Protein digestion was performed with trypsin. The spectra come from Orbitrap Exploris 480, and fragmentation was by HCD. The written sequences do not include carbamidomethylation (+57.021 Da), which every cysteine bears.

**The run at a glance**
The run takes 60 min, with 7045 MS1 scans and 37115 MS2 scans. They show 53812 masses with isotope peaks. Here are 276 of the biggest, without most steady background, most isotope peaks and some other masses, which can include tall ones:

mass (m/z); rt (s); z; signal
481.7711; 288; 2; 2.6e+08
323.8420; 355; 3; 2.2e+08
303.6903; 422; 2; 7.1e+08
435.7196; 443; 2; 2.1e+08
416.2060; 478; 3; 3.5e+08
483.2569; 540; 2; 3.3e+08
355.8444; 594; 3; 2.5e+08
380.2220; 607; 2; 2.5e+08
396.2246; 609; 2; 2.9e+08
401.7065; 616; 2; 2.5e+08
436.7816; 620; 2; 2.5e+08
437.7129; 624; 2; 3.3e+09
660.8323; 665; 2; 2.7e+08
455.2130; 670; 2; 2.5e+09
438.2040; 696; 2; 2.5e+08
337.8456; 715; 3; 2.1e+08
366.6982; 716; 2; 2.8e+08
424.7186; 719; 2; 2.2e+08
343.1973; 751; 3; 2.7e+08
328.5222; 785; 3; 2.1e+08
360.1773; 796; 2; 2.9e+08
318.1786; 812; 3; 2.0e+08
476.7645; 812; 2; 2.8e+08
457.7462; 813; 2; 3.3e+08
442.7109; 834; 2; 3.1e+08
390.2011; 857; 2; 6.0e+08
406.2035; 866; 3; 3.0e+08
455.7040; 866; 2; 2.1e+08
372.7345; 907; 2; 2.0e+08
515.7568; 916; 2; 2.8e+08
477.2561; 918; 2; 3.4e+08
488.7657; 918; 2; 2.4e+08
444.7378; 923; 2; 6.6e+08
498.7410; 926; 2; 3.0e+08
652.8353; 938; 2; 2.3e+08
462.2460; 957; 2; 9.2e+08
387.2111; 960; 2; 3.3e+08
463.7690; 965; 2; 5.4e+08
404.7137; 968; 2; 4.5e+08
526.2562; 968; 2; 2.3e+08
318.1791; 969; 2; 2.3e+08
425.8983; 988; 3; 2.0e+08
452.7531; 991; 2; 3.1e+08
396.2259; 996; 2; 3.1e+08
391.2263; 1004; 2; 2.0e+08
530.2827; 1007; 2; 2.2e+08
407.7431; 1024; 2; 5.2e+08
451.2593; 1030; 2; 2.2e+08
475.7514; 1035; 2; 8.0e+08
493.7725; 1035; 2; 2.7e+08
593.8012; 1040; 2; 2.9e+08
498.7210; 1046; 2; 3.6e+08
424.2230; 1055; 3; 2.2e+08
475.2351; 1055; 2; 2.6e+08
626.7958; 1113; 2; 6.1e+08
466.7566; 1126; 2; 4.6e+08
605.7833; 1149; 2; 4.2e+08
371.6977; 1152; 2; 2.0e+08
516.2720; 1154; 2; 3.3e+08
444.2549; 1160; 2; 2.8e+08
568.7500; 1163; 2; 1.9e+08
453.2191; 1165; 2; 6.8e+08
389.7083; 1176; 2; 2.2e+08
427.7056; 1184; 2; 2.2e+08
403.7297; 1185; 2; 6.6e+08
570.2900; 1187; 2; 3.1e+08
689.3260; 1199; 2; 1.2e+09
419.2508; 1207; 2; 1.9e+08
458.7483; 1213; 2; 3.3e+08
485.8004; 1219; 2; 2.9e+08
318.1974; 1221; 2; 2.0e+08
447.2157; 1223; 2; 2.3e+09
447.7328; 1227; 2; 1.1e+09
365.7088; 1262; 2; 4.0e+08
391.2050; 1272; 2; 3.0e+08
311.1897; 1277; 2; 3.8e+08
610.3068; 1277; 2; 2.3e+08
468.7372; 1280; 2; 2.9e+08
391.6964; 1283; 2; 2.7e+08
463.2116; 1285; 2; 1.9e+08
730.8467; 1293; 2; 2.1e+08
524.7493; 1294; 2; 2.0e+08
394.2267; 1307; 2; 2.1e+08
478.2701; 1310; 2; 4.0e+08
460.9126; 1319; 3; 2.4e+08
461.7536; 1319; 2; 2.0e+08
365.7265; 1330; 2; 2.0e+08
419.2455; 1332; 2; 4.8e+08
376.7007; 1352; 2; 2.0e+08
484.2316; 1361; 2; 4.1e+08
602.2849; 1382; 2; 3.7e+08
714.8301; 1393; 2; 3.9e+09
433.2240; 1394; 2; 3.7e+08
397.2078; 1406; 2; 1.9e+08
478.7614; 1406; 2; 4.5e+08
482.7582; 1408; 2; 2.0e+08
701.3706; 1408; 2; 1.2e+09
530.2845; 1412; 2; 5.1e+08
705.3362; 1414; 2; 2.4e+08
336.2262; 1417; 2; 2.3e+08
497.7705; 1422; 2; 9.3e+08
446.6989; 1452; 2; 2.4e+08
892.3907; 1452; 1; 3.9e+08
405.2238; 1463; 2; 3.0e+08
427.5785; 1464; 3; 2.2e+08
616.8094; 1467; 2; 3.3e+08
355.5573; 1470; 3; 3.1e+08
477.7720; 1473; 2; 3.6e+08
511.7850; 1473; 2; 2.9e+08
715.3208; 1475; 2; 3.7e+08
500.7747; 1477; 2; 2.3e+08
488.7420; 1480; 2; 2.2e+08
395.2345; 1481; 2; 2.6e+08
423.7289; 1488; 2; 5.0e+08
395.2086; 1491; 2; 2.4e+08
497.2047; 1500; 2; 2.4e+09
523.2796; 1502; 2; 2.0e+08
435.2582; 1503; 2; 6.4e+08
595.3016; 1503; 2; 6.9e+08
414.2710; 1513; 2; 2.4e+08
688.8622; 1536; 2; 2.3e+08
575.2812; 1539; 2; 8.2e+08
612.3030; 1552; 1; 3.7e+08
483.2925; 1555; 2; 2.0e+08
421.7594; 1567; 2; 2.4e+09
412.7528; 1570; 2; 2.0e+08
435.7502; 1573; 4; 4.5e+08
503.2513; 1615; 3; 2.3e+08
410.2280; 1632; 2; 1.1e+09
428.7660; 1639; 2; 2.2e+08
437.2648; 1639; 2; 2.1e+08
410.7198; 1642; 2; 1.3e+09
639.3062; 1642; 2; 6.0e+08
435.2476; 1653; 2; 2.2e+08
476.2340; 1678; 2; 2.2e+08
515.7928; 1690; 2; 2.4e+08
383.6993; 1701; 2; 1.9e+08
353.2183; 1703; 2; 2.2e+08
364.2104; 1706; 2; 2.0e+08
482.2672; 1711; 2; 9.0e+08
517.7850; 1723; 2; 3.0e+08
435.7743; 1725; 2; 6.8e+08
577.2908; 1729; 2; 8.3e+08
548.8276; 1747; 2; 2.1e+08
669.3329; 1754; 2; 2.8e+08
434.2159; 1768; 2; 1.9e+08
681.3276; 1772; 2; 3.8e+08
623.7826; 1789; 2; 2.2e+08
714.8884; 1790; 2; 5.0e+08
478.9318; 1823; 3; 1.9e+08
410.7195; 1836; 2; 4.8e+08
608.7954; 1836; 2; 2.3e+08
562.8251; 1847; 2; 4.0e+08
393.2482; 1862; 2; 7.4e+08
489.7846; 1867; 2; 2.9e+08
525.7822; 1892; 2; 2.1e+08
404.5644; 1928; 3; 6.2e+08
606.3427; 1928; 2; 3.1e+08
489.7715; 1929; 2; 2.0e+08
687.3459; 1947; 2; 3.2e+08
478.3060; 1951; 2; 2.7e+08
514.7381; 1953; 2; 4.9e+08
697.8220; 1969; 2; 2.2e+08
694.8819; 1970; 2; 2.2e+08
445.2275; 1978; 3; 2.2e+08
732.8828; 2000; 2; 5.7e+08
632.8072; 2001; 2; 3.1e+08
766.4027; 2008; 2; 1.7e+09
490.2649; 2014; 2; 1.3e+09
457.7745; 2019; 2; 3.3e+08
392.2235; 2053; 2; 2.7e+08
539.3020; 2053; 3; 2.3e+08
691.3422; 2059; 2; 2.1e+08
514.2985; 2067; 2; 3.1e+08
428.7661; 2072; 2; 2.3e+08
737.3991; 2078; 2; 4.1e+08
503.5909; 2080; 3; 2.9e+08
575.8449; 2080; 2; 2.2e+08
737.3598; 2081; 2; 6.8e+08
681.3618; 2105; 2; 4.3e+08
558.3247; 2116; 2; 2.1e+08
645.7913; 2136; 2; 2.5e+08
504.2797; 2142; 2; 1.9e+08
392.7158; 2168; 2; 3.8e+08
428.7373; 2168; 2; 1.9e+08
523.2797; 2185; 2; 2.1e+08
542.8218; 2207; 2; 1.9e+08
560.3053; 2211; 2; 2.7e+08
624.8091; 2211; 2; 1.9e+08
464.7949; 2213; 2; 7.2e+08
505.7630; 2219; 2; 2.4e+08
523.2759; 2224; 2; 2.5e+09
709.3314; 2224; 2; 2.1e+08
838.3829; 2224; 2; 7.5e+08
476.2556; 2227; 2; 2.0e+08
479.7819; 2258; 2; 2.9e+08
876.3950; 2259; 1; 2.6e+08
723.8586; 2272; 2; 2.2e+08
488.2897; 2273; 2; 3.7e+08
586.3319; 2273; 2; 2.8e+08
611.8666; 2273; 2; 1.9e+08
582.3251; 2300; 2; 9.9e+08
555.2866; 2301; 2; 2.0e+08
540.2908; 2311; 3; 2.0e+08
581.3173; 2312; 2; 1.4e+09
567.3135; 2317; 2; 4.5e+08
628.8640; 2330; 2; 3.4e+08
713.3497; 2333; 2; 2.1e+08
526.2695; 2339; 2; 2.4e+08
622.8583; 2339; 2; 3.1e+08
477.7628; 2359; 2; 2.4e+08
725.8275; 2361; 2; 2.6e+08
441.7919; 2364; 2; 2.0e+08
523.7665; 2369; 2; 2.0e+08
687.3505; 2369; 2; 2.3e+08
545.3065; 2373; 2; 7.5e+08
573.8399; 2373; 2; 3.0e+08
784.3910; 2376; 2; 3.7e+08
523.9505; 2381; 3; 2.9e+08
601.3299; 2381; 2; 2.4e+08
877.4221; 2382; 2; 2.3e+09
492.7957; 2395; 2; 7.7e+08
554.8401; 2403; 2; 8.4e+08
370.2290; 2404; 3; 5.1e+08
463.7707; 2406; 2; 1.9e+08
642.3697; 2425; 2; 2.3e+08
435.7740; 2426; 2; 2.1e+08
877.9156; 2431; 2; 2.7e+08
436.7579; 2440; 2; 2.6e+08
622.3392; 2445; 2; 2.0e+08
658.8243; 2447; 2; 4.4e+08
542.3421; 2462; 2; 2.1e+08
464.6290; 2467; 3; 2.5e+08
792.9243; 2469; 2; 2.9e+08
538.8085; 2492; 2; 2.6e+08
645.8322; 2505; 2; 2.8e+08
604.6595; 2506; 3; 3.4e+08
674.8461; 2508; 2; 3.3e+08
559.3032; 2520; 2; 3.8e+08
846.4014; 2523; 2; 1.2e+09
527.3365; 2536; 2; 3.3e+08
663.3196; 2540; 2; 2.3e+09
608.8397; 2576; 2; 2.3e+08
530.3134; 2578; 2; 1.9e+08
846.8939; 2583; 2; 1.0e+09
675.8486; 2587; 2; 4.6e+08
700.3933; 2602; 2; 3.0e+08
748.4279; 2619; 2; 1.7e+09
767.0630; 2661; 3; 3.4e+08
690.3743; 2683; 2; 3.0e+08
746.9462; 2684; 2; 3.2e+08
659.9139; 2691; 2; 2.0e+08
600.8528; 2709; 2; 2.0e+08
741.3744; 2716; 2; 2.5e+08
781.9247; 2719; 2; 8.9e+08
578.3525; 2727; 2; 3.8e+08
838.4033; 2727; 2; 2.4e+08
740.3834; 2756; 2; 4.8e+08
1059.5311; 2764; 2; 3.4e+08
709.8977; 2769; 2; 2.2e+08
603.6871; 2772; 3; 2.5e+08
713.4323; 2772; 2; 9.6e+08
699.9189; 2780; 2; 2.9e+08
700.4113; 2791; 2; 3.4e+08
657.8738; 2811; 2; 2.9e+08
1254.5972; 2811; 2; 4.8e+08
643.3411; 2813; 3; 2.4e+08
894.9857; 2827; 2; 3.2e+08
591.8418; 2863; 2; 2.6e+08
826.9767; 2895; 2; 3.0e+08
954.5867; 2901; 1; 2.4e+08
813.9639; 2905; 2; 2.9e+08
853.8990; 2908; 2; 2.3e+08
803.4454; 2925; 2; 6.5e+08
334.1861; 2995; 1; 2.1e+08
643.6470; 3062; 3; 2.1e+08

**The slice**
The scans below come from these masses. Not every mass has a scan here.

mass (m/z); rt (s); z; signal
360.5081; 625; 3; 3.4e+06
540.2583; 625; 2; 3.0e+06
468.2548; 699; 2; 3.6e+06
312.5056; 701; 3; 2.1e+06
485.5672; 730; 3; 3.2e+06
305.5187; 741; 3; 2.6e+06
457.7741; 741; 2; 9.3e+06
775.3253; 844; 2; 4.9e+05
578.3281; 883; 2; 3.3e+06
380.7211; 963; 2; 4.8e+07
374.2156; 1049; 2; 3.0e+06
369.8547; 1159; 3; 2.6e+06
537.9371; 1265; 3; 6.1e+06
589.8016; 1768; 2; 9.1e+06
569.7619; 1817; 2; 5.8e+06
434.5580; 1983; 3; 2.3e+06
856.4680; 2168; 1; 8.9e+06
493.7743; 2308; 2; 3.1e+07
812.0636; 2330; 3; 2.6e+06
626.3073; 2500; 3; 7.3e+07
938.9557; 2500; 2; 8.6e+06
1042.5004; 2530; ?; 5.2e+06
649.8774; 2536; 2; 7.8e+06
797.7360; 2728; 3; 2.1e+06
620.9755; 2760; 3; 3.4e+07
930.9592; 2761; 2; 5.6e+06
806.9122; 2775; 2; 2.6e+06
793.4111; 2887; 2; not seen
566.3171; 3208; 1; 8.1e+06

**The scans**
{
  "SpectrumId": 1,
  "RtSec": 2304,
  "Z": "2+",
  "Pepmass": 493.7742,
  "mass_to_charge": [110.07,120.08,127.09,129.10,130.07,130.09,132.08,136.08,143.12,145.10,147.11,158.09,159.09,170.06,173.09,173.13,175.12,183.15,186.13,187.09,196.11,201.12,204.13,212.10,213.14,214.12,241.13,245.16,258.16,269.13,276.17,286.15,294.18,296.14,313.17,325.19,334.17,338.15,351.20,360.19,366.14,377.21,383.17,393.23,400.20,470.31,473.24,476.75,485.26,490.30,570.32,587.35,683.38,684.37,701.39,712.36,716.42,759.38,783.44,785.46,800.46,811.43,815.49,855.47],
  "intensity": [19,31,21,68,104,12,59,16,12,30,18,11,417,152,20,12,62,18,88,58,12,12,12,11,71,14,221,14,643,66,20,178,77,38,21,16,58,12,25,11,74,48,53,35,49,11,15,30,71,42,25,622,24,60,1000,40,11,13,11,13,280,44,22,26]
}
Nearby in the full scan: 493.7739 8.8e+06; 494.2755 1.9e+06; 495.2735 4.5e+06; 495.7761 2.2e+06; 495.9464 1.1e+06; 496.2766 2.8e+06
Assigned peaks: 158.09 = y1-NH3, 159.09 = imm W, 175.12 = y1, 212.10 = int. NP, 214.12 = int. VN, 258.16 = a2, 276.17 = y2, 286.15 = b2, 294.18 = y5++, 325.19 = int. NPL, 351.20 = y6++, 360.19 = y3-NH3, 377.21 = y3, 383.17 = b3-NH3, 400.20 = b3, 485.26 = precursor-NH3++, 490.30 = y4, 570.32 = y5-NH3, 587.35 = y5, 683.38 = y6-H2O, 684.37 = y6-NH3, 701.39 = y6, 783.44 = y7-NH3, 800.46 = y7
Peptide candidates:
#1 WVNPLTTR	almost certain, 99%

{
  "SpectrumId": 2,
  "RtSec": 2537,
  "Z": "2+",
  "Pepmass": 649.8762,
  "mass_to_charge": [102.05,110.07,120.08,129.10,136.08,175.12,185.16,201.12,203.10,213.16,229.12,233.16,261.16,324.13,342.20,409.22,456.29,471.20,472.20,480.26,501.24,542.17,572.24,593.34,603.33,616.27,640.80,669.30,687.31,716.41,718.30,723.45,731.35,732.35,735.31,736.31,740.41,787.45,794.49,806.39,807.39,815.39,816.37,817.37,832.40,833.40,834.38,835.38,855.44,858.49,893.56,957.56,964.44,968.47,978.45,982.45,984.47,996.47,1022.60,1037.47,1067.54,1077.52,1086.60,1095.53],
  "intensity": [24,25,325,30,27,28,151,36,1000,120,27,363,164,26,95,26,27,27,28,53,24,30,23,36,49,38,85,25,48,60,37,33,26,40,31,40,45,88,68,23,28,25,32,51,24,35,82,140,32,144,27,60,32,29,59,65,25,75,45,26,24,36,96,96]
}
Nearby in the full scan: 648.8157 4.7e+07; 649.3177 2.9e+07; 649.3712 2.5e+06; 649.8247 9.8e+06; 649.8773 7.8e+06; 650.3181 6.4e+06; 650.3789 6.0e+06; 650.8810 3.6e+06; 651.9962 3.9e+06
Assigned peaks: 102.05 = imm E, 175.12 = y1, 185.16 = a2, 213.16 = b2, 342.20 = b3, 456.29 = y4, 593.34 = y11++, 603.33 = y5, 716.41 = y6, 723.45 = y7-CH4SO, 787.45 = y7, 794.49 = y8-CH4SO, 858.49 = y8, 893.56 = y9-CH4SO, 957.56 = y9, 1022.60 = y10-CH4SO, 1086.60 = y10
Peptide candidates:
#1 LVEVAALM(+15.99)APIR	almost certain, 99%

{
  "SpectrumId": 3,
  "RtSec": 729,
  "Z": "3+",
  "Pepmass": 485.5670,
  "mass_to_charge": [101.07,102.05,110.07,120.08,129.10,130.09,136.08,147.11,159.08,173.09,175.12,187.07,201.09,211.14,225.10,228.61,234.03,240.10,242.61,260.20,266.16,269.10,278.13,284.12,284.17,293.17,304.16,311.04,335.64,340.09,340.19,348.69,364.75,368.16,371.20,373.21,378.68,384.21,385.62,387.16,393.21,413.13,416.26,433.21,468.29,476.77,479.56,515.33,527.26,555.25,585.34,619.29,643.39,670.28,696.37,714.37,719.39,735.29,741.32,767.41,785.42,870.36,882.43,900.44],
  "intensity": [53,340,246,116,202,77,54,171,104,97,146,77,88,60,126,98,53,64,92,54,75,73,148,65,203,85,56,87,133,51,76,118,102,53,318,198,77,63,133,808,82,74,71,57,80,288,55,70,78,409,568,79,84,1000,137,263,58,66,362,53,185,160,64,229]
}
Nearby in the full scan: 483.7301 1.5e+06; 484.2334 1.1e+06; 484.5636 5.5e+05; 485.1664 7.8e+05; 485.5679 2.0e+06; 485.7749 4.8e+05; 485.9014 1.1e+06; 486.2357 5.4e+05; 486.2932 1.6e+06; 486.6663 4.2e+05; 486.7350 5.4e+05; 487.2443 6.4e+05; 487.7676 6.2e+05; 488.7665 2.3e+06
Assigned peaks: 102.05 = imm E, 110.07 = imm H, 129.10 = y1-H2O, 130.09 = y1-NH3, 147.11 = y1, 159.08 = int. AD-CO, 173.09 = int. AE-CO, 187.07 = int. AD, 201.09 = int. AE, 225.10 = int. SH, 242.61 = b4++, 266.16 = y2-H2O, 278.13 = b5++, 284.12 = int. DPA, 284.17 = y2, 293.17 = y5++, 335.64 = b6++, 348.69 = y6-H2O++, 371.20 = y3, 384.21 = y7-H2O++, 387.16 = b3, 393.21 = y7++, 479.56 = precursor-H2O+++, 527.26 = a5, 555.25 = b5, 585.34 = y5, 670.28 = b6, 696.37 = y6-H2O, 741.32 = b7, 767.41 = y7-H2O, 785.42 = y7, 870.36 = b8, 882.43 = y8-H2O, 900.44 = y8
Peptide candidates:
#1 RDDPADAETISHK	almost certain, 99%

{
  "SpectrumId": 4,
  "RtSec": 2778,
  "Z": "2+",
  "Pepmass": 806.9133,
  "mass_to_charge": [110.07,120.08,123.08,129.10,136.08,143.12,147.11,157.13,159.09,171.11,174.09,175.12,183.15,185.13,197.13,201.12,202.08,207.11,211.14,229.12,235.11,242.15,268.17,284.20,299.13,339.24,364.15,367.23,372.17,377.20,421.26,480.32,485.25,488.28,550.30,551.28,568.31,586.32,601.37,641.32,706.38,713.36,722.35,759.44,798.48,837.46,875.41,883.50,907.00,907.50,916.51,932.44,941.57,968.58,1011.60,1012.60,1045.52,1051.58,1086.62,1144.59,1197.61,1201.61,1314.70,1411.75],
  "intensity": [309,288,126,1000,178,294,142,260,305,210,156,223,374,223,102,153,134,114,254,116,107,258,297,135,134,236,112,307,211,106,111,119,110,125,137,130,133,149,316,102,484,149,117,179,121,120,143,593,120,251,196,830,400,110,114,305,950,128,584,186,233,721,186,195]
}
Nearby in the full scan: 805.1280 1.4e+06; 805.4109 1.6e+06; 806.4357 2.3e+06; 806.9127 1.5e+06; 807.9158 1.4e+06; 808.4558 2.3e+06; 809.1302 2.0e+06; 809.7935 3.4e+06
Assigned peaks: 120.08 = imm F, 129.10 = y1-H2O, 136.08 = imm Y, 147.11 = y1, 174.09 = a2, 202.08 = b2, 268.17 = int. PLG, 299.13 = b3, 367.23 = int. PLGV, 377.20 = y3, 480.32 = int. PLGVI, 550.30 = b6-H2O, 551.28 = b6-NH3, 568.31 = b6, 641.32 = y5, 706.38 = y13++, 875.41 = y7, 932.44 = y8, 1045.52 = y9, 1144.59 = y10, 1201.61 = y11, 1314.70 = y12, 1411.75 = y13
Peptide candidates:
#1 NSPLGVIGSFTYTEK	almost certain, 99%

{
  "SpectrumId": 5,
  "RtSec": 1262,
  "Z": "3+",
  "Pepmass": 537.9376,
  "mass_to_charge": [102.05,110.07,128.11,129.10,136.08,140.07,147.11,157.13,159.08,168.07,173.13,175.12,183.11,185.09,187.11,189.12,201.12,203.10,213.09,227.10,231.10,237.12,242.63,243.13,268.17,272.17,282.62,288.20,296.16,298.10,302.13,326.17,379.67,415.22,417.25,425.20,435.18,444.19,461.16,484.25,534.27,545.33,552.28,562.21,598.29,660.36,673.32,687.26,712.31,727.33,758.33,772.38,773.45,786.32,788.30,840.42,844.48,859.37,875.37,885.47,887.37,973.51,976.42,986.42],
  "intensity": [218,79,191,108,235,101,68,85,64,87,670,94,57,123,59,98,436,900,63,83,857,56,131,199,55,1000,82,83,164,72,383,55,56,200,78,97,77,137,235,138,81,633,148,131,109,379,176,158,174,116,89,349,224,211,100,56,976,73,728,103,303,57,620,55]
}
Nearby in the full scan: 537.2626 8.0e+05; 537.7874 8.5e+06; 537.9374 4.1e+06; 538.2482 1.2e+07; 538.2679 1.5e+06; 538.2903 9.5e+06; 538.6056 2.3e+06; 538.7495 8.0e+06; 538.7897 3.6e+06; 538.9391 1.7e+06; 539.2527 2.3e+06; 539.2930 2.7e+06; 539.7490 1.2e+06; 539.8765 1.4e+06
Assigned peaks: 102.05 = imm E, 175.12 = y1, 183.11 = b2-NH3, 242.63 = y4++, 272.17 = y2, 484.25 = y4, 598.29 = y5, 673.32 = b6, 727.33 = y6, 772.38 = b7, 840.42 = y7, 885.47 = b8
Peptide candidates:
#1 KAQTDEVLENPDPR	almost certain, 99%

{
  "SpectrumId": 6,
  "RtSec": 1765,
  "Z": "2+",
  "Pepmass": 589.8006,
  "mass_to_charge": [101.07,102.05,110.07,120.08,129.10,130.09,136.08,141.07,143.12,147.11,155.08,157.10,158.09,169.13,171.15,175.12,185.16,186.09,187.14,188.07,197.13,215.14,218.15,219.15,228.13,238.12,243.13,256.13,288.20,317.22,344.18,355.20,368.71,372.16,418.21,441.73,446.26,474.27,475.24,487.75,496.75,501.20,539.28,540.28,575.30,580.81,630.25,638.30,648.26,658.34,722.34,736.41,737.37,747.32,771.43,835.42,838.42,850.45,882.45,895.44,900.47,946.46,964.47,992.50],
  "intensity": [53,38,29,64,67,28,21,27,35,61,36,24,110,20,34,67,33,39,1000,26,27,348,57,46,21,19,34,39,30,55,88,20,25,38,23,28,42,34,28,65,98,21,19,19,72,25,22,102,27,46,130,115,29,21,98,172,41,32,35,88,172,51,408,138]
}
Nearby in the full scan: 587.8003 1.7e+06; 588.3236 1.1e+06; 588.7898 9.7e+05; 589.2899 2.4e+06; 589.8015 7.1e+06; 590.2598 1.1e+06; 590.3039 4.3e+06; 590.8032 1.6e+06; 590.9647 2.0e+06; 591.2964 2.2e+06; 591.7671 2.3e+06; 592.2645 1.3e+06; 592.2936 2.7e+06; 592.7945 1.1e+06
Assigned peaks: 102.05 = imm E, 129.10 = y1-H2O, 130.09 = y1-NH3, 147.11 = y1, 187.14 = a2, 197.13 = b2-H2O, 215.14 = b2, 218.15 = y2, 243.13 = int. LE, 317.22 = y3, 344.18 = b3, 418.21 = y7++, 446.26 = y4, 539.28 = y9++, 575.30 = y5, 658.34 = y6-CH4SO, 722.34 = y6, 771.43 = y7-CH4SO, 835.42 = y7, 900.47 = y8-CH4SO, 946.46 = y8-H2O, 964.47 = y8
Peptide candidates:
#1 TLELM(+15.99)EEVAK	almost certain, 99%

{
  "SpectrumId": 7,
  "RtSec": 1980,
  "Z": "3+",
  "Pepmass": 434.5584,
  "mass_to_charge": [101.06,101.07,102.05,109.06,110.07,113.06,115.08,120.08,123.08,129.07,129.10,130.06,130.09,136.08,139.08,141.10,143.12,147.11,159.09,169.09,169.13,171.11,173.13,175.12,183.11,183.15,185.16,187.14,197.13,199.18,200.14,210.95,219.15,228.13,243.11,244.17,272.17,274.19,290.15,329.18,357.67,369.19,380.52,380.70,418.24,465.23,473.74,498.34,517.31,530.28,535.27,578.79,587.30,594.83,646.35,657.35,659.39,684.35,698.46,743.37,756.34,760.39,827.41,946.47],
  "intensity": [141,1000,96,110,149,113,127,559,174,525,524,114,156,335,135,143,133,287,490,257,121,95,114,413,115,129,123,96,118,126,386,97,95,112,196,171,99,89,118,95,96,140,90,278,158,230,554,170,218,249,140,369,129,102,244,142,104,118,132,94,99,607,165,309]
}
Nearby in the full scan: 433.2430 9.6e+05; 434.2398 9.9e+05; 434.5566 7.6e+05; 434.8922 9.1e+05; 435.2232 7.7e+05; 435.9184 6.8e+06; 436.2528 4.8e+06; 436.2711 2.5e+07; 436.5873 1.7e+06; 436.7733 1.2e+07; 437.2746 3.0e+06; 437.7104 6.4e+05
Assigned peaks: 101.07 = a2, 102.05 = imm E, 129.07 = b2, 159.09 = imm W, 175.12 = y1, 200.14 = int. NL-CO, 228.13 = int. NL, 243.11 = b3, 290.15 = y2, 380.70 = y6++, 418.24 = y3, 465.23 = y7-NH3++, 473.74 = y7++, 517.31 = y4, 530.28 = y8++, 578.79 = y9-NH3++, 587.30 = y9++, 646.35 = y5, 743.37 = y6-NH3, 760.39 = y6, 946.47 = y7
Peptide candidates:
#1 GANLWNEVKDR	almost certain, 99%

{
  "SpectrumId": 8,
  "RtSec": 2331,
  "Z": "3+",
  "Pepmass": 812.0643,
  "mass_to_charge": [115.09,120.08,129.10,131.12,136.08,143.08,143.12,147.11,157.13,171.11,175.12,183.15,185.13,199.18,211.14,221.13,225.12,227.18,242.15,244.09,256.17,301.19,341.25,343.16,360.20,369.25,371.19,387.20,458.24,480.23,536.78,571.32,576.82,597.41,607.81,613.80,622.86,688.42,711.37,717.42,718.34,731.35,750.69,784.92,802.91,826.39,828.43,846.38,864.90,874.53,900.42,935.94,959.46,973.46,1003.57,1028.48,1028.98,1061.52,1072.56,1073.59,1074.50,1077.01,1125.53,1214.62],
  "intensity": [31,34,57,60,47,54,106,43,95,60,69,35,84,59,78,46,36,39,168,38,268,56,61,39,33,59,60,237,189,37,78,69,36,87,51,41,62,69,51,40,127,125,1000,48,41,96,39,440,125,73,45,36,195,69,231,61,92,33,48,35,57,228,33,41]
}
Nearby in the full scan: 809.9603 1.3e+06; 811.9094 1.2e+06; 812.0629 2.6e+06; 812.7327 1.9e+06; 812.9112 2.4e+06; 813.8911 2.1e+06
Assigned peaks: 120.08 = imm F, 136.08 = imm Y, 157.13 = a2, 175.12 = y1, 185.13 = b2, 360.20 = y6++, 718.34 = y21+++, 750.69 = y22+++, 864.90 = y15++, 900.42 = y16++, 935.94 = y17++, 1028.48 = y20++, 1028.98 = y20++ isotope, 1077.01 = y21++, 1125.53 = y22++
Peptide candidates:
#1 IAPPGGAAAPYYTGPSEDFSRPGR	highly likely, 90%

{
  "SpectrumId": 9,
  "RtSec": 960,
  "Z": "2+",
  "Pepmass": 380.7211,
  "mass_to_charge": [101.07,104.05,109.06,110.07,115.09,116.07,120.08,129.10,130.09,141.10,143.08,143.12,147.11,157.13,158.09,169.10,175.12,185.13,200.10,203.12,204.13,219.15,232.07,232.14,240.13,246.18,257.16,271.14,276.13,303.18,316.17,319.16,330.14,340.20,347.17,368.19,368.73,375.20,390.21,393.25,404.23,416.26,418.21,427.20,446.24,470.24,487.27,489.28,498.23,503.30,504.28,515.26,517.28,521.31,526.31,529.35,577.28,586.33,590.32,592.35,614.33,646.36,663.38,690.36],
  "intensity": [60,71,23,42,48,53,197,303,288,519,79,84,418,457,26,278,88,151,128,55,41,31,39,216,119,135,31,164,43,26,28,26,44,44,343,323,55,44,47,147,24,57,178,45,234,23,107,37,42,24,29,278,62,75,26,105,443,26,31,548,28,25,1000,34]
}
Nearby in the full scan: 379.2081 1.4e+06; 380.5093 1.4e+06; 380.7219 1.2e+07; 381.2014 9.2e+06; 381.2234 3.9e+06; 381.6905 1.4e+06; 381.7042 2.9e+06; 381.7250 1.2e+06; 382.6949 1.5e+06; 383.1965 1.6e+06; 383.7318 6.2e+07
Assigned peaks: 101.07 = imm Q, 115.09 = int. AA-CO, 120.08 = imm F, 129.10 = y1-H2O, 130.09 = y1-NH3, 141.10 = a2, 143.08 = int. AA, 147.11 = y1, 169.10 = b2, 200.10 = int. AQ, 240.13 = b3, 246.18 = y2, 271.14 = int. AAQ, 276.13 = int. QF, 340.20 = a4, 347.17 = int. AQF, 368.19 = b4, 375.20 = int. QFV, 393.25 = y3, 418.21 = int. AAQF, 446.24 = int. AQFV, 487.27 = a5, 498.23 = b5-NH3, 503.30 = y4-H2O, 504.28 = y4-NH3, 515.26 = b5, 521.31 = y4, 586.33 = a6, 592.35 = y5, 614.33 = b6, 646.36 = y6-NH3, 663.38 = y6
Peptide candidates:
#1 PAAQFVK	highly likely, 90%

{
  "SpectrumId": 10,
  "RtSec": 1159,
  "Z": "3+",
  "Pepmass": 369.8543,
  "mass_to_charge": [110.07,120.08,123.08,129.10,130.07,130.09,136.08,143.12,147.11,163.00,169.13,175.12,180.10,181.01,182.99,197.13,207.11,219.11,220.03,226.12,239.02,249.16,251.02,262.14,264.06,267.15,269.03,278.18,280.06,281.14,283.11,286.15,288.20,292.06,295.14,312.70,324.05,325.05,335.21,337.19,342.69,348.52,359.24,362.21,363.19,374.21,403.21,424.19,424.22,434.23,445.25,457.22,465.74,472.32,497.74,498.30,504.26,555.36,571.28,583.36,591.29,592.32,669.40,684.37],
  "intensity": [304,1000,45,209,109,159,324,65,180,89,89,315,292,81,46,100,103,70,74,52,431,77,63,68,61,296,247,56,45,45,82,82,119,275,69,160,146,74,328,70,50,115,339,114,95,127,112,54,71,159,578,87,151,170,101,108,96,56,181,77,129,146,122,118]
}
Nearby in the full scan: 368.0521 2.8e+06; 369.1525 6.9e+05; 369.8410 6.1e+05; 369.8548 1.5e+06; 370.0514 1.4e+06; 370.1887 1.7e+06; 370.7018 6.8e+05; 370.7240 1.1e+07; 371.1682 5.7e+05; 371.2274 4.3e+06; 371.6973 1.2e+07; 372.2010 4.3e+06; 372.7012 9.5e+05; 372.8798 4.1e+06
Assigned peaks: 110.07 = imm H, 129.10 = y1-H2O, 130.09 = y1-NH3, 136.08 = imm Y, 147.11 = y1, 197.13 = b2-CH4SO, 262.14 = y2, 286.15 = y5++, 342.69 = y6++, 348.52 = precursor-CH4SO+++, 363.19 = y3, 424.19 = b3, 424.22 = y7++, 434.23 = y4, 465.74 = y8-CH4SO++, 497.74 = y8++, 571.28 = y5, 684.37 = y6
Peptide candidates:
#1 LM(+15.99)YLHATDK	almost certain, 99%

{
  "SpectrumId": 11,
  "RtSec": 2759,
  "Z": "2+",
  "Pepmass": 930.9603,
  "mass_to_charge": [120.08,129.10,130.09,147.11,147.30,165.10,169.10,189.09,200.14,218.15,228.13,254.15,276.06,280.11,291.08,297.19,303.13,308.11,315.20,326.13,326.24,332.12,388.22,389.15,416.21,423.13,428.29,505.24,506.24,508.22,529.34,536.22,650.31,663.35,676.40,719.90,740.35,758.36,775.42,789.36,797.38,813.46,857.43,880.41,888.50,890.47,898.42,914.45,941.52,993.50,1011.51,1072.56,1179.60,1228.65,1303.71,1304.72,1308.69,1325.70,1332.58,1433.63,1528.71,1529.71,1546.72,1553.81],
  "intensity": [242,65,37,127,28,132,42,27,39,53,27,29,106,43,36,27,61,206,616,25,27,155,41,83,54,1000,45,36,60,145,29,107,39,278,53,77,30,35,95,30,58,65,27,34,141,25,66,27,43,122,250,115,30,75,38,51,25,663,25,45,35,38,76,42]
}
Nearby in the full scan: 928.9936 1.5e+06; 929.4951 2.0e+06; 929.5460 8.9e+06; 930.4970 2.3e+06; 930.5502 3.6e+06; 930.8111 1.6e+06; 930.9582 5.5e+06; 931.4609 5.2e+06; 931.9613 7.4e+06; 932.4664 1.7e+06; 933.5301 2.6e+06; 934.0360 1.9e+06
Assigned peaks: 120.08 = imm F, 129.10 = y1-H2O, 130.09 = y1-NH3, 147.11 = y1, 169.10 = int. PA, 200.14 = y2-H2O, 218.15 = y2, 254.15 = int. PGV, 276.06 = int. CD, 280.11 = a2, 297.19 = y3-H2O, 308.11 = b2, 315.20 = y3, 389.15 = int. CDL, 423.13 = b3, 428.29 = y4, 508.22 = a4, 529.34 = y5, 536.22 = b4, 650.31 = int. PGVMQH, 663.35 = y12++, 676.40 = y6, 719.90 = y13++, 789.36 = b7, 813.46 = y7, 857.43 = y15++, 941.52 = y8, 1072.56 = y9, 1228.65 = y11, 1325.70 = y12, 1332.58 = b11, 1433.63 = b12, 1528.71 = b13-H2O, 1529.71 = b13-H2O isotope, 1546.72 = b13, 1553.81 = y14
Peptide candidates:
#1 FCDLPGVMQHFTIPAK	almost certain, 99%

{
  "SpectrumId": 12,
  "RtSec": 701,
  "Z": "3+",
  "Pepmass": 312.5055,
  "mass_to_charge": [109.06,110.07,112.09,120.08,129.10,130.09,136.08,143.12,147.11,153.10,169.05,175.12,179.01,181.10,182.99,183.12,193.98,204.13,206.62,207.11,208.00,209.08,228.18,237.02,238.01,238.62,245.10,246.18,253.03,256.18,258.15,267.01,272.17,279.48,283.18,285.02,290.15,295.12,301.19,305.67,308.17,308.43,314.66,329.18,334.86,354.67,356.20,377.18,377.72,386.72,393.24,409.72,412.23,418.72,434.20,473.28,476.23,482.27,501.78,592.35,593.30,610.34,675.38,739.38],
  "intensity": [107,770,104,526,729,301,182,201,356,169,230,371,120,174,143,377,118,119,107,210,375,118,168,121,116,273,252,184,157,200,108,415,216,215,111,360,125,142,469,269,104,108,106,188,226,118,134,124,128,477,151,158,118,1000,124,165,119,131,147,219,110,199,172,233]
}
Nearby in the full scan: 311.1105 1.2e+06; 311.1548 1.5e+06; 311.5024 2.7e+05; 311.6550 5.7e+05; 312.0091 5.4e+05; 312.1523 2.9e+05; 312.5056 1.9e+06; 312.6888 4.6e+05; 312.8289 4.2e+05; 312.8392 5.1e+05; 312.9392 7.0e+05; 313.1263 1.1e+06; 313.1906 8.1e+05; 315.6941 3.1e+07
Assigned peaks: 129.10 = y1-H2O, 130.09 = y1-NH3, 136.08 = imm Y, 147.11 = y1, 204.13 = y2, 279.48 = y7+++, 283.18 = y3-H2O, 301.19 = y3, 386.72 = y7-CH4SO++, 418.72 = y7++, 592.35 = y5, 675.38 = y6-CH4SO, 739.38 = y6
Peptide candidates:
#1 VPM(+15.99)YKPGK	almost certain, 99%

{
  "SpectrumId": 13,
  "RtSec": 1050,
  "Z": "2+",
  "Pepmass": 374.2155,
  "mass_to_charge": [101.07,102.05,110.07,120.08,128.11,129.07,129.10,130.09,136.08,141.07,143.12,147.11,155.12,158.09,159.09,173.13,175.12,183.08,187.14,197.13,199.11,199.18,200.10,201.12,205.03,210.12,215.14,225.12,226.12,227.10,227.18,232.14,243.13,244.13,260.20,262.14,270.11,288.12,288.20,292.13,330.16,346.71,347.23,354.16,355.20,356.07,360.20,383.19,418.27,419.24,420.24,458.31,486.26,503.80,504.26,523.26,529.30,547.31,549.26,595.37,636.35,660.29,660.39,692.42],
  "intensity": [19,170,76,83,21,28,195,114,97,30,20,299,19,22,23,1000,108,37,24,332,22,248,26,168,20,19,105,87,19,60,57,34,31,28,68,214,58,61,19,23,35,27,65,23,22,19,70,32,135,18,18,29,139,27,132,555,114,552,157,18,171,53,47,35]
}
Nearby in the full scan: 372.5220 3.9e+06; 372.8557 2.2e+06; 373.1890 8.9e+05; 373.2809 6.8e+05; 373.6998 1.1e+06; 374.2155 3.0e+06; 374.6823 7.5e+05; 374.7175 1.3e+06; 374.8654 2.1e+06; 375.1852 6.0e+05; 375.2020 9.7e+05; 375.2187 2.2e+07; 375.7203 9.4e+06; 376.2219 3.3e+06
Assigned peaks: 102.05 = imm E, 129.10 = y1-H2O, 130.09 = y1-NH3, 147.11 = y1, 173.13 = a2, 201.12 = b2, 260.20 = y2, 270.11 = int. EAS-H2O, 288.12 = int. EAS, 347.23 = y3, 383.19 = b4-H2O, 418.27 = y4, 529.30 = y5-H2O, 547.31 = y5, 660.39 = y6
Peptide candidates:
#1 SLEASIK	almost certain, 99%

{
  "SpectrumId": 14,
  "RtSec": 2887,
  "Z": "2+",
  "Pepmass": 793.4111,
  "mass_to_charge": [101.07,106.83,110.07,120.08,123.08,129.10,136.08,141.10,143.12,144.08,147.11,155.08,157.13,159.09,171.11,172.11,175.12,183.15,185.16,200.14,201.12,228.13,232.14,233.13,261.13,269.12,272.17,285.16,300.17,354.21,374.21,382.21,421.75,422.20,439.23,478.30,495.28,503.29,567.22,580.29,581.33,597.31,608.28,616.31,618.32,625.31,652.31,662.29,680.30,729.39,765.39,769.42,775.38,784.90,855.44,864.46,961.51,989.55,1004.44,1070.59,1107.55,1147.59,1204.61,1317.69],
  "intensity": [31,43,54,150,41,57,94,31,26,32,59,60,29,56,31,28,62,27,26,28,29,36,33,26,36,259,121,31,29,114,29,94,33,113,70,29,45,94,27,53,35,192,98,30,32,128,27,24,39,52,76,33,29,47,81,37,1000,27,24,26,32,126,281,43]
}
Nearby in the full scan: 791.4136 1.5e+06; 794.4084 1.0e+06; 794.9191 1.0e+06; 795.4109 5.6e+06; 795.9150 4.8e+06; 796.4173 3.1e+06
Assigned peaks: 120.08 = imm F, 143.12 = int. LG-CO, 155.08 = b2, 159.09 = imm W, 171.11 = int. LG, 175.12 = y1, 200.14 = int. NL-CO, 228.13 = int. NL, 232.14 = y2, 269.12 = b3, 285.16 = int. GNL, 354.21 = a4, 382.21 = b4, 422.20 = b5-NH3, 439.23 = b5, 503.29 = y5, 597.31 = a6, 608.28 = b6-NH3, 618.32 = y6, 625.31 = b6, 765.39 = y7, 784.90 = precursor-NH3++, 864.46 = y8, 961.51 = y9, 1147.59 = y10, 1204.61 = y11, 1317.69 = y12
Peptide candidates:
#1 PGNLGWPVFDTAVGR	almost certain, 99%

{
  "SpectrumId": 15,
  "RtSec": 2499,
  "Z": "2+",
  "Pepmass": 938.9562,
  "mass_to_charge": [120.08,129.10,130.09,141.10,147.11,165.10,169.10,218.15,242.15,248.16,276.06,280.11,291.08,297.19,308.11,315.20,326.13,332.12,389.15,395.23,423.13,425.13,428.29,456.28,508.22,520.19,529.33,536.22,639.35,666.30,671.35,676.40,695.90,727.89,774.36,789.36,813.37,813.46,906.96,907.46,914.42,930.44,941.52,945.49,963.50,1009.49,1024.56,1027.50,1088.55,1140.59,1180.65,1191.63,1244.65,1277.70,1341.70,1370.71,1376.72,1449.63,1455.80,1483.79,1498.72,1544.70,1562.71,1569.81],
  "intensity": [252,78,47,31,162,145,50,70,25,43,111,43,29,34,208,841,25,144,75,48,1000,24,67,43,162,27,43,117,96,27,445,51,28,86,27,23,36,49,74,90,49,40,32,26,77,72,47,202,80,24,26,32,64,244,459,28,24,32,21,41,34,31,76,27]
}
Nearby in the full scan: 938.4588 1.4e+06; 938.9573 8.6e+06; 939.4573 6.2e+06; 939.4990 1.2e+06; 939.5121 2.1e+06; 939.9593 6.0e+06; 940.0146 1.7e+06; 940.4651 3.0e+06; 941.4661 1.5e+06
Compared with scan 11, this peptide measures about 15.99 Da heavier. Shared peaks include scan 11's y1, y2, y3, y4, y5, y6, y7 and y8. Moved by the same mass: scan 11's b12 to 1449.63, b13 to 1562.71, y9 to 1088.55, y11 to 1244.65, y12 to 1341.70.
Assigned peaks: 120.08 = imm F, 129.10 = y1-H2O, 130.09 = y1-NH3, 141.10 = int. PA-CO, 147.11 = y1, 169.10 = int. PA, 218.15 = y2, 276.06 = int. CD, 280.11 = a2, 297.19 = y3-H2O, 308.11 = b2, 315.20 = y3, 389.15 = int. CDL, 423.13 = b3, 428.29 = y4, 508.22 = a4, 529.33 = y5, 536.22 = b4, 639.35 = y12-CH4SO++, 666.30 = int. PGVM(+15.99)QH, 671.35 = y12++, 676.40 = y6, 695.90 = y13-CH4SO++, 727.89 = y13++, 789.36 = b7, 813.46 = y7, 906.96 = precursor-CH4SO++, 907.46 = precursor-CH4SO++ isotope, 930.44 = precursor-NH3++, 941.52 = y8, 1024.56 = y9-CH4SO, 1088.55 = y9, 1180.65 = y11-CH4SO, 1244.65 = y11, 1277.70 = y12-CH4SO, 1341.70 = y12, 1449.63 = b12, 1498.72 = b13-CH4SO, 1544.70 = b13-H2O, 1562.71 = b13, 1569.81 = y14
Peptide candidates:
#1 FCDLPGVM(+15.99)QHFTIPAK	almost certain, 99%

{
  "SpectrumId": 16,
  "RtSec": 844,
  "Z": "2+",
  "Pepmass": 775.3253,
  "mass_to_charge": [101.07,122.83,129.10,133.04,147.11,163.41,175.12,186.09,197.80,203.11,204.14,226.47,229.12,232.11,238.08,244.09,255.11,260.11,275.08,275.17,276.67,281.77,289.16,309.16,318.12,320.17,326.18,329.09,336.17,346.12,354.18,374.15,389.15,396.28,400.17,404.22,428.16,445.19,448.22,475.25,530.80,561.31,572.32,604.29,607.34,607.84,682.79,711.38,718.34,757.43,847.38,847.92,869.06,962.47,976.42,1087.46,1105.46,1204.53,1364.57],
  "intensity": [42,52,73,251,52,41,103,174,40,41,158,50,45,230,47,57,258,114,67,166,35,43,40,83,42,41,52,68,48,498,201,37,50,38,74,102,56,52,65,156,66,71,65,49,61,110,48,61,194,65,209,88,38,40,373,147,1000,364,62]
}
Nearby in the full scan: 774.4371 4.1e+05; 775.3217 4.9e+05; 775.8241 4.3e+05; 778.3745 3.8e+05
Assigned peaks: 129.10 = y1-H2O, 133.04 = imm C(cam), 147.11 = y1, 186.09 = b2, 204.14 = y2, 229.12 = int. VE, 232.11 = int. CV-CO, 244.09 = int. EN, 260.11 = int. CV, 275.08 = int. NC, 275.17 = y3, 318.12 = a3, 329.09 = b3-NH3, 346.12 = b3, 374.15 = int. NCV, 389.15 = int. CVE, 404.22 = y4, 428.16 = b4-NH3, 445.19 = b4, 475.25 = y5, 604.29 = y6, 682.79 = y12++, 718.34 = y7, 847.38 = y8, 976.42 = y9, 1087.46 = y10-H2O, 1105.46 = y10, 1204.53 = y11, 1364.57 = y12
Peptide candidates:
#1 ANCVEEENEAEAGK	almost certain, 99%

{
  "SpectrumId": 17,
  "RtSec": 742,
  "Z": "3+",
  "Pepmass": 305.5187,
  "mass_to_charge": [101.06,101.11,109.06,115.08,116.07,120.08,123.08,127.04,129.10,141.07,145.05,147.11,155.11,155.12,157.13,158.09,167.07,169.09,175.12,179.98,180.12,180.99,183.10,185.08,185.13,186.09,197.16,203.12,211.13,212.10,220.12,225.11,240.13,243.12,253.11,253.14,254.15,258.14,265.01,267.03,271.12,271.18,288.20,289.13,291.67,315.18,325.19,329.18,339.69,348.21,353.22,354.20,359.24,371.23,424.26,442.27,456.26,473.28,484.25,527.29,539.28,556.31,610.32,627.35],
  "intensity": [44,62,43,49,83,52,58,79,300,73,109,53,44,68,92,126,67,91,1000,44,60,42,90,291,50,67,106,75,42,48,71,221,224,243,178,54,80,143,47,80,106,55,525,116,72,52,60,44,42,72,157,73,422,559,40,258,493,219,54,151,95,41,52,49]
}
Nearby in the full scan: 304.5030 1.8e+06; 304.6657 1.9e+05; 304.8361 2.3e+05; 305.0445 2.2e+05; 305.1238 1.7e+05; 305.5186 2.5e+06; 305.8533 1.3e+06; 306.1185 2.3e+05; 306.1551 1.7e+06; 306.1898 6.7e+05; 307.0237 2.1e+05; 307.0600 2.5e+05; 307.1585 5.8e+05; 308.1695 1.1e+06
Assigned peaks: 101.11 = a1, 157.13 = int. LA-CO, 158.09 = y1-NH3, 175.12 = y1, 180.12 = y3++, 185.13 = int. LA, 186.09 = int. AN, 240.13 = b2-H2O, 258.14 = b2, 271.18 = y2-NH3, 288.20 = y2, 353.22 = b3-H2O, 354.20 = b3-NH3, 359.24 = y3, 371.23 = b3, 424.26 = b4-H2O, 442.27 = b4, 456.26 = y4-NH3, 473.28 = y4, 527.29 = y5-NH3, 539.28 = b5-NH3, 556.31 = b5, 610.32 = b6-NH3, 627.35 = b6
Peptide candidates:
#1 KELANAIR	almost certain, 99%

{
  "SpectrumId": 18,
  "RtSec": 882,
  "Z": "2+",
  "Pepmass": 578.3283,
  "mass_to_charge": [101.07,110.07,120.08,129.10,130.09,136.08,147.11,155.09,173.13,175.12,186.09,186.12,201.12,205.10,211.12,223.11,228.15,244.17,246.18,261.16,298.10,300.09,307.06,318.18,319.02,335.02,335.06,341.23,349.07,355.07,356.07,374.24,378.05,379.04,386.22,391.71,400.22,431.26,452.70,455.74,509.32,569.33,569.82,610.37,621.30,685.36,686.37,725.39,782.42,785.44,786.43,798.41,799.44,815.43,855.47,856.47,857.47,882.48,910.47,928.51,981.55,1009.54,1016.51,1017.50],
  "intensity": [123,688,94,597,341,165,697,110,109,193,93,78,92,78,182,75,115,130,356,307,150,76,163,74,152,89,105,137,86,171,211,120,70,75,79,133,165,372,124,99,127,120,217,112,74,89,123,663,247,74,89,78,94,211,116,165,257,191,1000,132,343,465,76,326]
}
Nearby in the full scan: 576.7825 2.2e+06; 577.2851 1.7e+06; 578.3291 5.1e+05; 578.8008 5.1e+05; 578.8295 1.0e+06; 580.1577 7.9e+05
Assigned peaks: 101.07 = imm Q, 129.10 = y1-H2O, 130.09 = y1-NH3, 147.11 = y1, 186.09 = int. GQ, 211.12 = b2-NH3, 228.15 = b2, 246.18 = y2, 341.23 = b3, 374.24 = y3, 391.71 = b8++, 431.26 = y4, 455.74 = b9++, 509.32 = b5, 569.33 = precursor-H2O++, 569.82 = precursor-NH3++, 610.37 = b6, 725.39 = b7, 782.42 = b8, 815.43 = y8, 882.48 = a9, 910.47 = b9, 928.51 = y9, 981.55 = a10, 1009.54 = b10
Peptide candidates:
#1 ARLPATDGQVK	almost certain, 99%

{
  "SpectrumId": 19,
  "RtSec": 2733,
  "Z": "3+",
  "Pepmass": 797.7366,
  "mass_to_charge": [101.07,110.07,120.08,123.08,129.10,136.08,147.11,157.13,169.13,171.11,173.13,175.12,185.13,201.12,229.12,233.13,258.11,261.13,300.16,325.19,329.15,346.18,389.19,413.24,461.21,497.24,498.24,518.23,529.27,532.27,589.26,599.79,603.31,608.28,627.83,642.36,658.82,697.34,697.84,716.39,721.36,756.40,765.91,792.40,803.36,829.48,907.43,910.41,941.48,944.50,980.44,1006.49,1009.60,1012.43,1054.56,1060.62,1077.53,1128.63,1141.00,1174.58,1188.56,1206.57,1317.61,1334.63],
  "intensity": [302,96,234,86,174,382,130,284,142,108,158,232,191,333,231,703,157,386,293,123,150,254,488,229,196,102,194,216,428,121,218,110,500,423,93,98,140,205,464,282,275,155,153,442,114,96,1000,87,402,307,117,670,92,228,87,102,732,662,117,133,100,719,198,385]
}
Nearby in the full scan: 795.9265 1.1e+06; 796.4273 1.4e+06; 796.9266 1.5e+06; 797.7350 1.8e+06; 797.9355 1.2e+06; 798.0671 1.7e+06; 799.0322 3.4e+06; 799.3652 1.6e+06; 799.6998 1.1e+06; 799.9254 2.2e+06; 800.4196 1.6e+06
Assigned peaks: 101.07 = imm Q, 120.08 = imm F, 136.08 = imm Y, 175.12 = y1, 201.12 = a2, 229.12 = b2, 529.27 = y4, 642.36 = y5, 756.40 = y6, 941.48 = y8, 1054.56 = y9, 1174.58 = b11
Peptide candidates:
#1 DLLGEENKGFAYLGQNLPQER	highly likely, 90%

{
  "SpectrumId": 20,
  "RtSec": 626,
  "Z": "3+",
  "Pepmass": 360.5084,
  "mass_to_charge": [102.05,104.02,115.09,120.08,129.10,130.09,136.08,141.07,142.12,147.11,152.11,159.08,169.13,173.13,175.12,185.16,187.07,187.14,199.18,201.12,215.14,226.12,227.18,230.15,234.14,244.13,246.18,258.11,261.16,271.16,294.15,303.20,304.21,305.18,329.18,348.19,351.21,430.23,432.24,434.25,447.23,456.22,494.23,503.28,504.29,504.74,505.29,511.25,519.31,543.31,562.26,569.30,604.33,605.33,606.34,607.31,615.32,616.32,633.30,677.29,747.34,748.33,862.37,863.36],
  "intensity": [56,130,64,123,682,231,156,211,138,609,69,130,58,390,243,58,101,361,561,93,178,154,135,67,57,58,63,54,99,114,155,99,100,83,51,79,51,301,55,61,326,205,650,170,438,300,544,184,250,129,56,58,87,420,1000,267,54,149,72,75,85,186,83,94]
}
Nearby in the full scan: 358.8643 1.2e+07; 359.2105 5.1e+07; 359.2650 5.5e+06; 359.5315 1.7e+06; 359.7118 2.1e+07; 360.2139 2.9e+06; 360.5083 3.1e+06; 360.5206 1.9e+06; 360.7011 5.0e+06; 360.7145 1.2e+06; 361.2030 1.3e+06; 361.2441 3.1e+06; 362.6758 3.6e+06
Assigned peaks: 102.05 = imm E, 120.08 = imm F, 129.10 = y1-H2O, 130.09 = y1-NH3, 147.11 = y1, 159.08 = a2, 187.07 = b2, 244.13 = y2-NH3, 261.16 = y2, 447.23 = y7++, 504.74 = y8++, 748.33 = b6
Peptide candidates:
#1 ADFREEANK	almost certain, 98%

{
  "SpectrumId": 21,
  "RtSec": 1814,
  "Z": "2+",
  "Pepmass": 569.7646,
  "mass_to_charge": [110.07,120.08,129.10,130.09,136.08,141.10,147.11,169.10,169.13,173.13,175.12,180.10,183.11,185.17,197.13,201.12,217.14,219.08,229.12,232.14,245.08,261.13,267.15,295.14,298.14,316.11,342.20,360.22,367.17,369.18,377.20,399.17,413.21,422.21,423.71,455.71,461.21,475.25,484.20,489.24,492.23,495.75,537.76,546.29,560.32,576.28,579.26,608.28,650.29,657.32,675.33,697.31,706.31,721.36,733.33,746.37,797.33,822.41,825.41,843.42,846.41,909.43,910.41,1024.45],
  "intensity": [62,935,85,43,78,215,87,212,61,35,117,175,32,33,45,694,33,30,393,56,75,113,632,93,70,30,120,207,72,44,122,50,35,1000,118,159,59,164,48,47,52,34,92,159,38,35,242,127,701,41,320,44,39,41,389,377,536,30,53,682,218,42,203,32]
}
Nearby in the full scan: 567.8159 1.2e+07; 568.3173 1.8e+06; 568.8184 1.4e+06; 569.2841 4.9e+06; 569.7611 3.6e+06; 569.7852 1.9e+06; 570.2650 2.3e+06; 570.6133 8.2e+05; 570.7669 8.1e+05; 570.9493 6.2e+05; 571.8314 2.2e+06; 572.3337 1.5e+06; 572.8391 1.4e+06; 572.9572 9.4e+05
Assigned peaks: 120.08 = imm F, 175.12 = y1, 232.14 = y2, 245.08 = b2, 316.11 = b3, 461.21 = y5, 608.28 = y6, 721.36 = y7, 822.41 = y8
Peptide candidates:
#1 DEATIFGGDGR via the M+1 peak	more likely than not, 75%

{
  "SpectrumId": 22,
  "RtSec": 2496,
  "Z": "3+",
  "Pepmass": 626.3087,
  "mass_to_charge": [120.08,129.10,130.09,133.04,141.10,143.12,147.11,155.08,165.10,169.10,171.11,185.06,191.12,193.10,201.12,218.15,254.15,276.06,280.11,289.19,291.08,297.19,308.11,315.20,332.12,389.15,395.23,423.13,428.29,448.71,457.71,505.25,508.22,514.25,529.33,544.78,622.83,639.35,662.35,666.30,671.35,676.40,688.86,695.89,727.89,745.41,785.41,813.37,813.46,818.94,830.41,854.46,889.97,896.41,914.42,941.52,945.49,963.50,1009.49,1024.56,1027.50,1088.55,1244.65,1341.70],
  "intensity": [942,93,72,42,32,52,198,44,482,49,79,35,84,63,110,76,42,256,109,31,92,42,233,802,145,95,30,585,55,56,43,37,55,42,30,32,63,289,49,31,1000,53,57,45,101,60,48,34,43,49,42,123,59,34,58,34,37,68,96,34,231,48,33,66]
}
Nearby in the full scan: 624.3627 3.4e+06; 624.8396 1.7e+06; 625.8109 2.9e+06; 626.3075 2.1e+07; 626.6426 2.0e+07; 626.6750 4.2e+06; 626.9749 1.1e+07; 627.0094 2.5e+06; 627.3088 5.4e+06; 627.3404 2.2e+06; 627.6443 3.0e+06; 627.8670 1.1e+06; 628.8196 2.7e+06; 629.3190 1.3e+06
The same neutral mass as scan 15, in a different charge state and at about the same time. Shared peaks include scan 15's y6, y7, y8, y9, y11, y12, y12++ and y13++.
Assigned peaks: 120.08 = imm F, 129.10 = y1-H2O, 130.09 = y1-NH3, 133.04 = imm C(cam), 141.10 = int. PA-CO, 147.11 = y1, 155.08 = int. PG, 169.10 = int. PA, 201.12 = y2-NH3, 218.15 = y2, 254.15 = int. PGV, 276.06 = int. CD, 280.11 = a2, 297.19 = y3-H2O, 308.11 = b2, 315.20 = y3, 389.15 = int. CDL, 423.13 = b3, 428.29 = y4, 529.33 = y5, 544.78 = y9++, 622.83 = y11++, 639.35 = y12-CH4SO++, 662.35 = y12-H2O++, 666.30 = int. PGVM(+15.99)QH, 671.35 = y12++, 676.40 = y6, 695.89 = y13-CH4SO++, 727.89 = y13++, 785.41 = y14++, 813.46 = y7, 941.52 = y8, 1024.56 = y9-CH4SO, 1088.55 = y9, 1244.65 = y11, 1341.70 = y12
Peptide candidates:
#1 FCDLPGVM(+15.99)QHFTIPAK	almost certain, 99%

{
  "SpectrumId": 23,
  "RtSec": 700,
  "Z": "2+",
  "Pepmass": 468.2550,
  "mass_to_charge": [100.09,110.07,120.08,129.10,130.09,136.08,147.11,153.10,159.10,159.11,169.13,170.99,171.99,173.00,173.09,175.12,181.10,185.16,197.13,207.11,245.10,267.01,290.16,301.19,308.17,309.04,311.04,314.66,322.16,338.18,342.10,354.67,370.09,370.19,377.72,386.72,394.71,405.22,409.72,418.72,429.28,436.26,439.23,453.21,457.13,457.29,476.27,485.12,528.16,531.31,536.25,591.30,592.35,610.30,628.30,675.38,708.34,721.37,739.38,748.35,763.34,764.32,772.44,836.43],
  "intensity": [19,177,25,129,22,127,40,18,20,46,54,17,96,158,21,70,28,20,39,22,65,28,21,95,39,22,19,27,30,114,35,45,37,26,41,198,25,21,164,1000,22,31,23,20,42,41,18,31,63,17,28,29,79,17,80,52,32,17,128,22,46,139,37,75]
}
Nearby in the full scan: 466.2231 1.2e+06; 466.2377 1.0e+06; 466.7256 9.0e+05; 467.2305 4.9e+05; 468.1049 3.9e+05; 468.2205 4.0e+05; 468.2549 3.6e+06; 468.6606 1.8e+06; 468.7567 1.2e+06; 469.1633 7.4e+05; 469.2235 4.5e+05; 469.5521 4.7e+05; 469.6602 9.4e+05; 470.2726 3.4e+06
The same neutral mass as scan 12, at another charge and at about the same time. Recurring here: that scan's y1, y3, y5, y6 and y7++.
Assigned peaks: 129.10 = y1-H2O, 130.09 = y1-NH3, 136.08 = imm Y, 147.11 = y1, 169.13 = a2, 197.13 = b2, 301.19 = y3, 370.19 = y6++, 386.72 = y7-CH4SO++, 418.72 = y7++, 429.28 = y4, 436.26 = precursor-CH4SO++, 536.25 = int. PM(+15.99)YK, 592.35 = y5, 675.38 = y6-CH4SO, 739.38 = y6, 772.44 = y7-CH4SO, 836.43 = y7
Peptide candidates:
#1 VPM(+15.99)YKPGK	almost certain, 99%

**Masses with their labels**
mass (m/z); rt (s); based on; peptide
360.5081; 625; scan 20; ADFREEANK
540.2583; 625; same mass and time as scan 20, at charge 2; ADFREEANK
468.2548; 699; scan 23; VPM(+15.99)YKPGK
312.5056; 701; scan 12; VPM(+15.99)YKPGK
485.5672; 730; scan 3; RDDPADAETISHK
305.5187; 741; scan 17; KELANAIR
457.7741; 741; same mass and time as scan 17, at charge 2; KELANAIR
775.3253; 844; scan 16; ANCVEEENEAEAGK
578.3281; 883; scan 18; ARLPATDGQVK
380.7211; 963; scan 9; PAAQFVK
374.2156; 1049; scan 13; SLEASIK
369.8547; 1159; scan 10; LM(+15.99)YLHATDK
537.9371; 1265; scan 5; KAQTDEVLENPDPR
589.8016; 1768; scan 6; TLELM(+15.99)EEVAK
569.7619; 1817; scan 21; DEATIFGGDGR via the M+1 peak (uncertain)
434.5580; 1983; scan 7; GANLWNEVKDR
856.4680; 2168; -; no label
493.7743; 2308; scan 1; WVNPLTTR
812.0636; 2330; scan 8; IAPPGGAAAPYYTGPSEDFSRPGR
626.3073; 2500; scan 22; FCDLPGVM(+15.99)QHFTIPAK
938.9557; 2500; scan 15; FCDLPGVM(+15.99)QHFTIPAK
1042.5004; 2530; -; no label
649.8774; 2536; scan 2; LVEVAALM(+15.99)APIR
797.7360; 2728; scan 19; DLLGEENKGFAYLGQNLPQER
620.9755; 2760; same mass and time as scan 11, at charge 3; FCDLPGVMQHFTIPAK
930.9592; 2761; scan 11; FCDLPGVMQHFTIPAK
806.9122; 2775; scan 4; NSPLGVIGSFTYTEK
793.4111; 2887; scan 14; PGNLGWPVFDTAVGR
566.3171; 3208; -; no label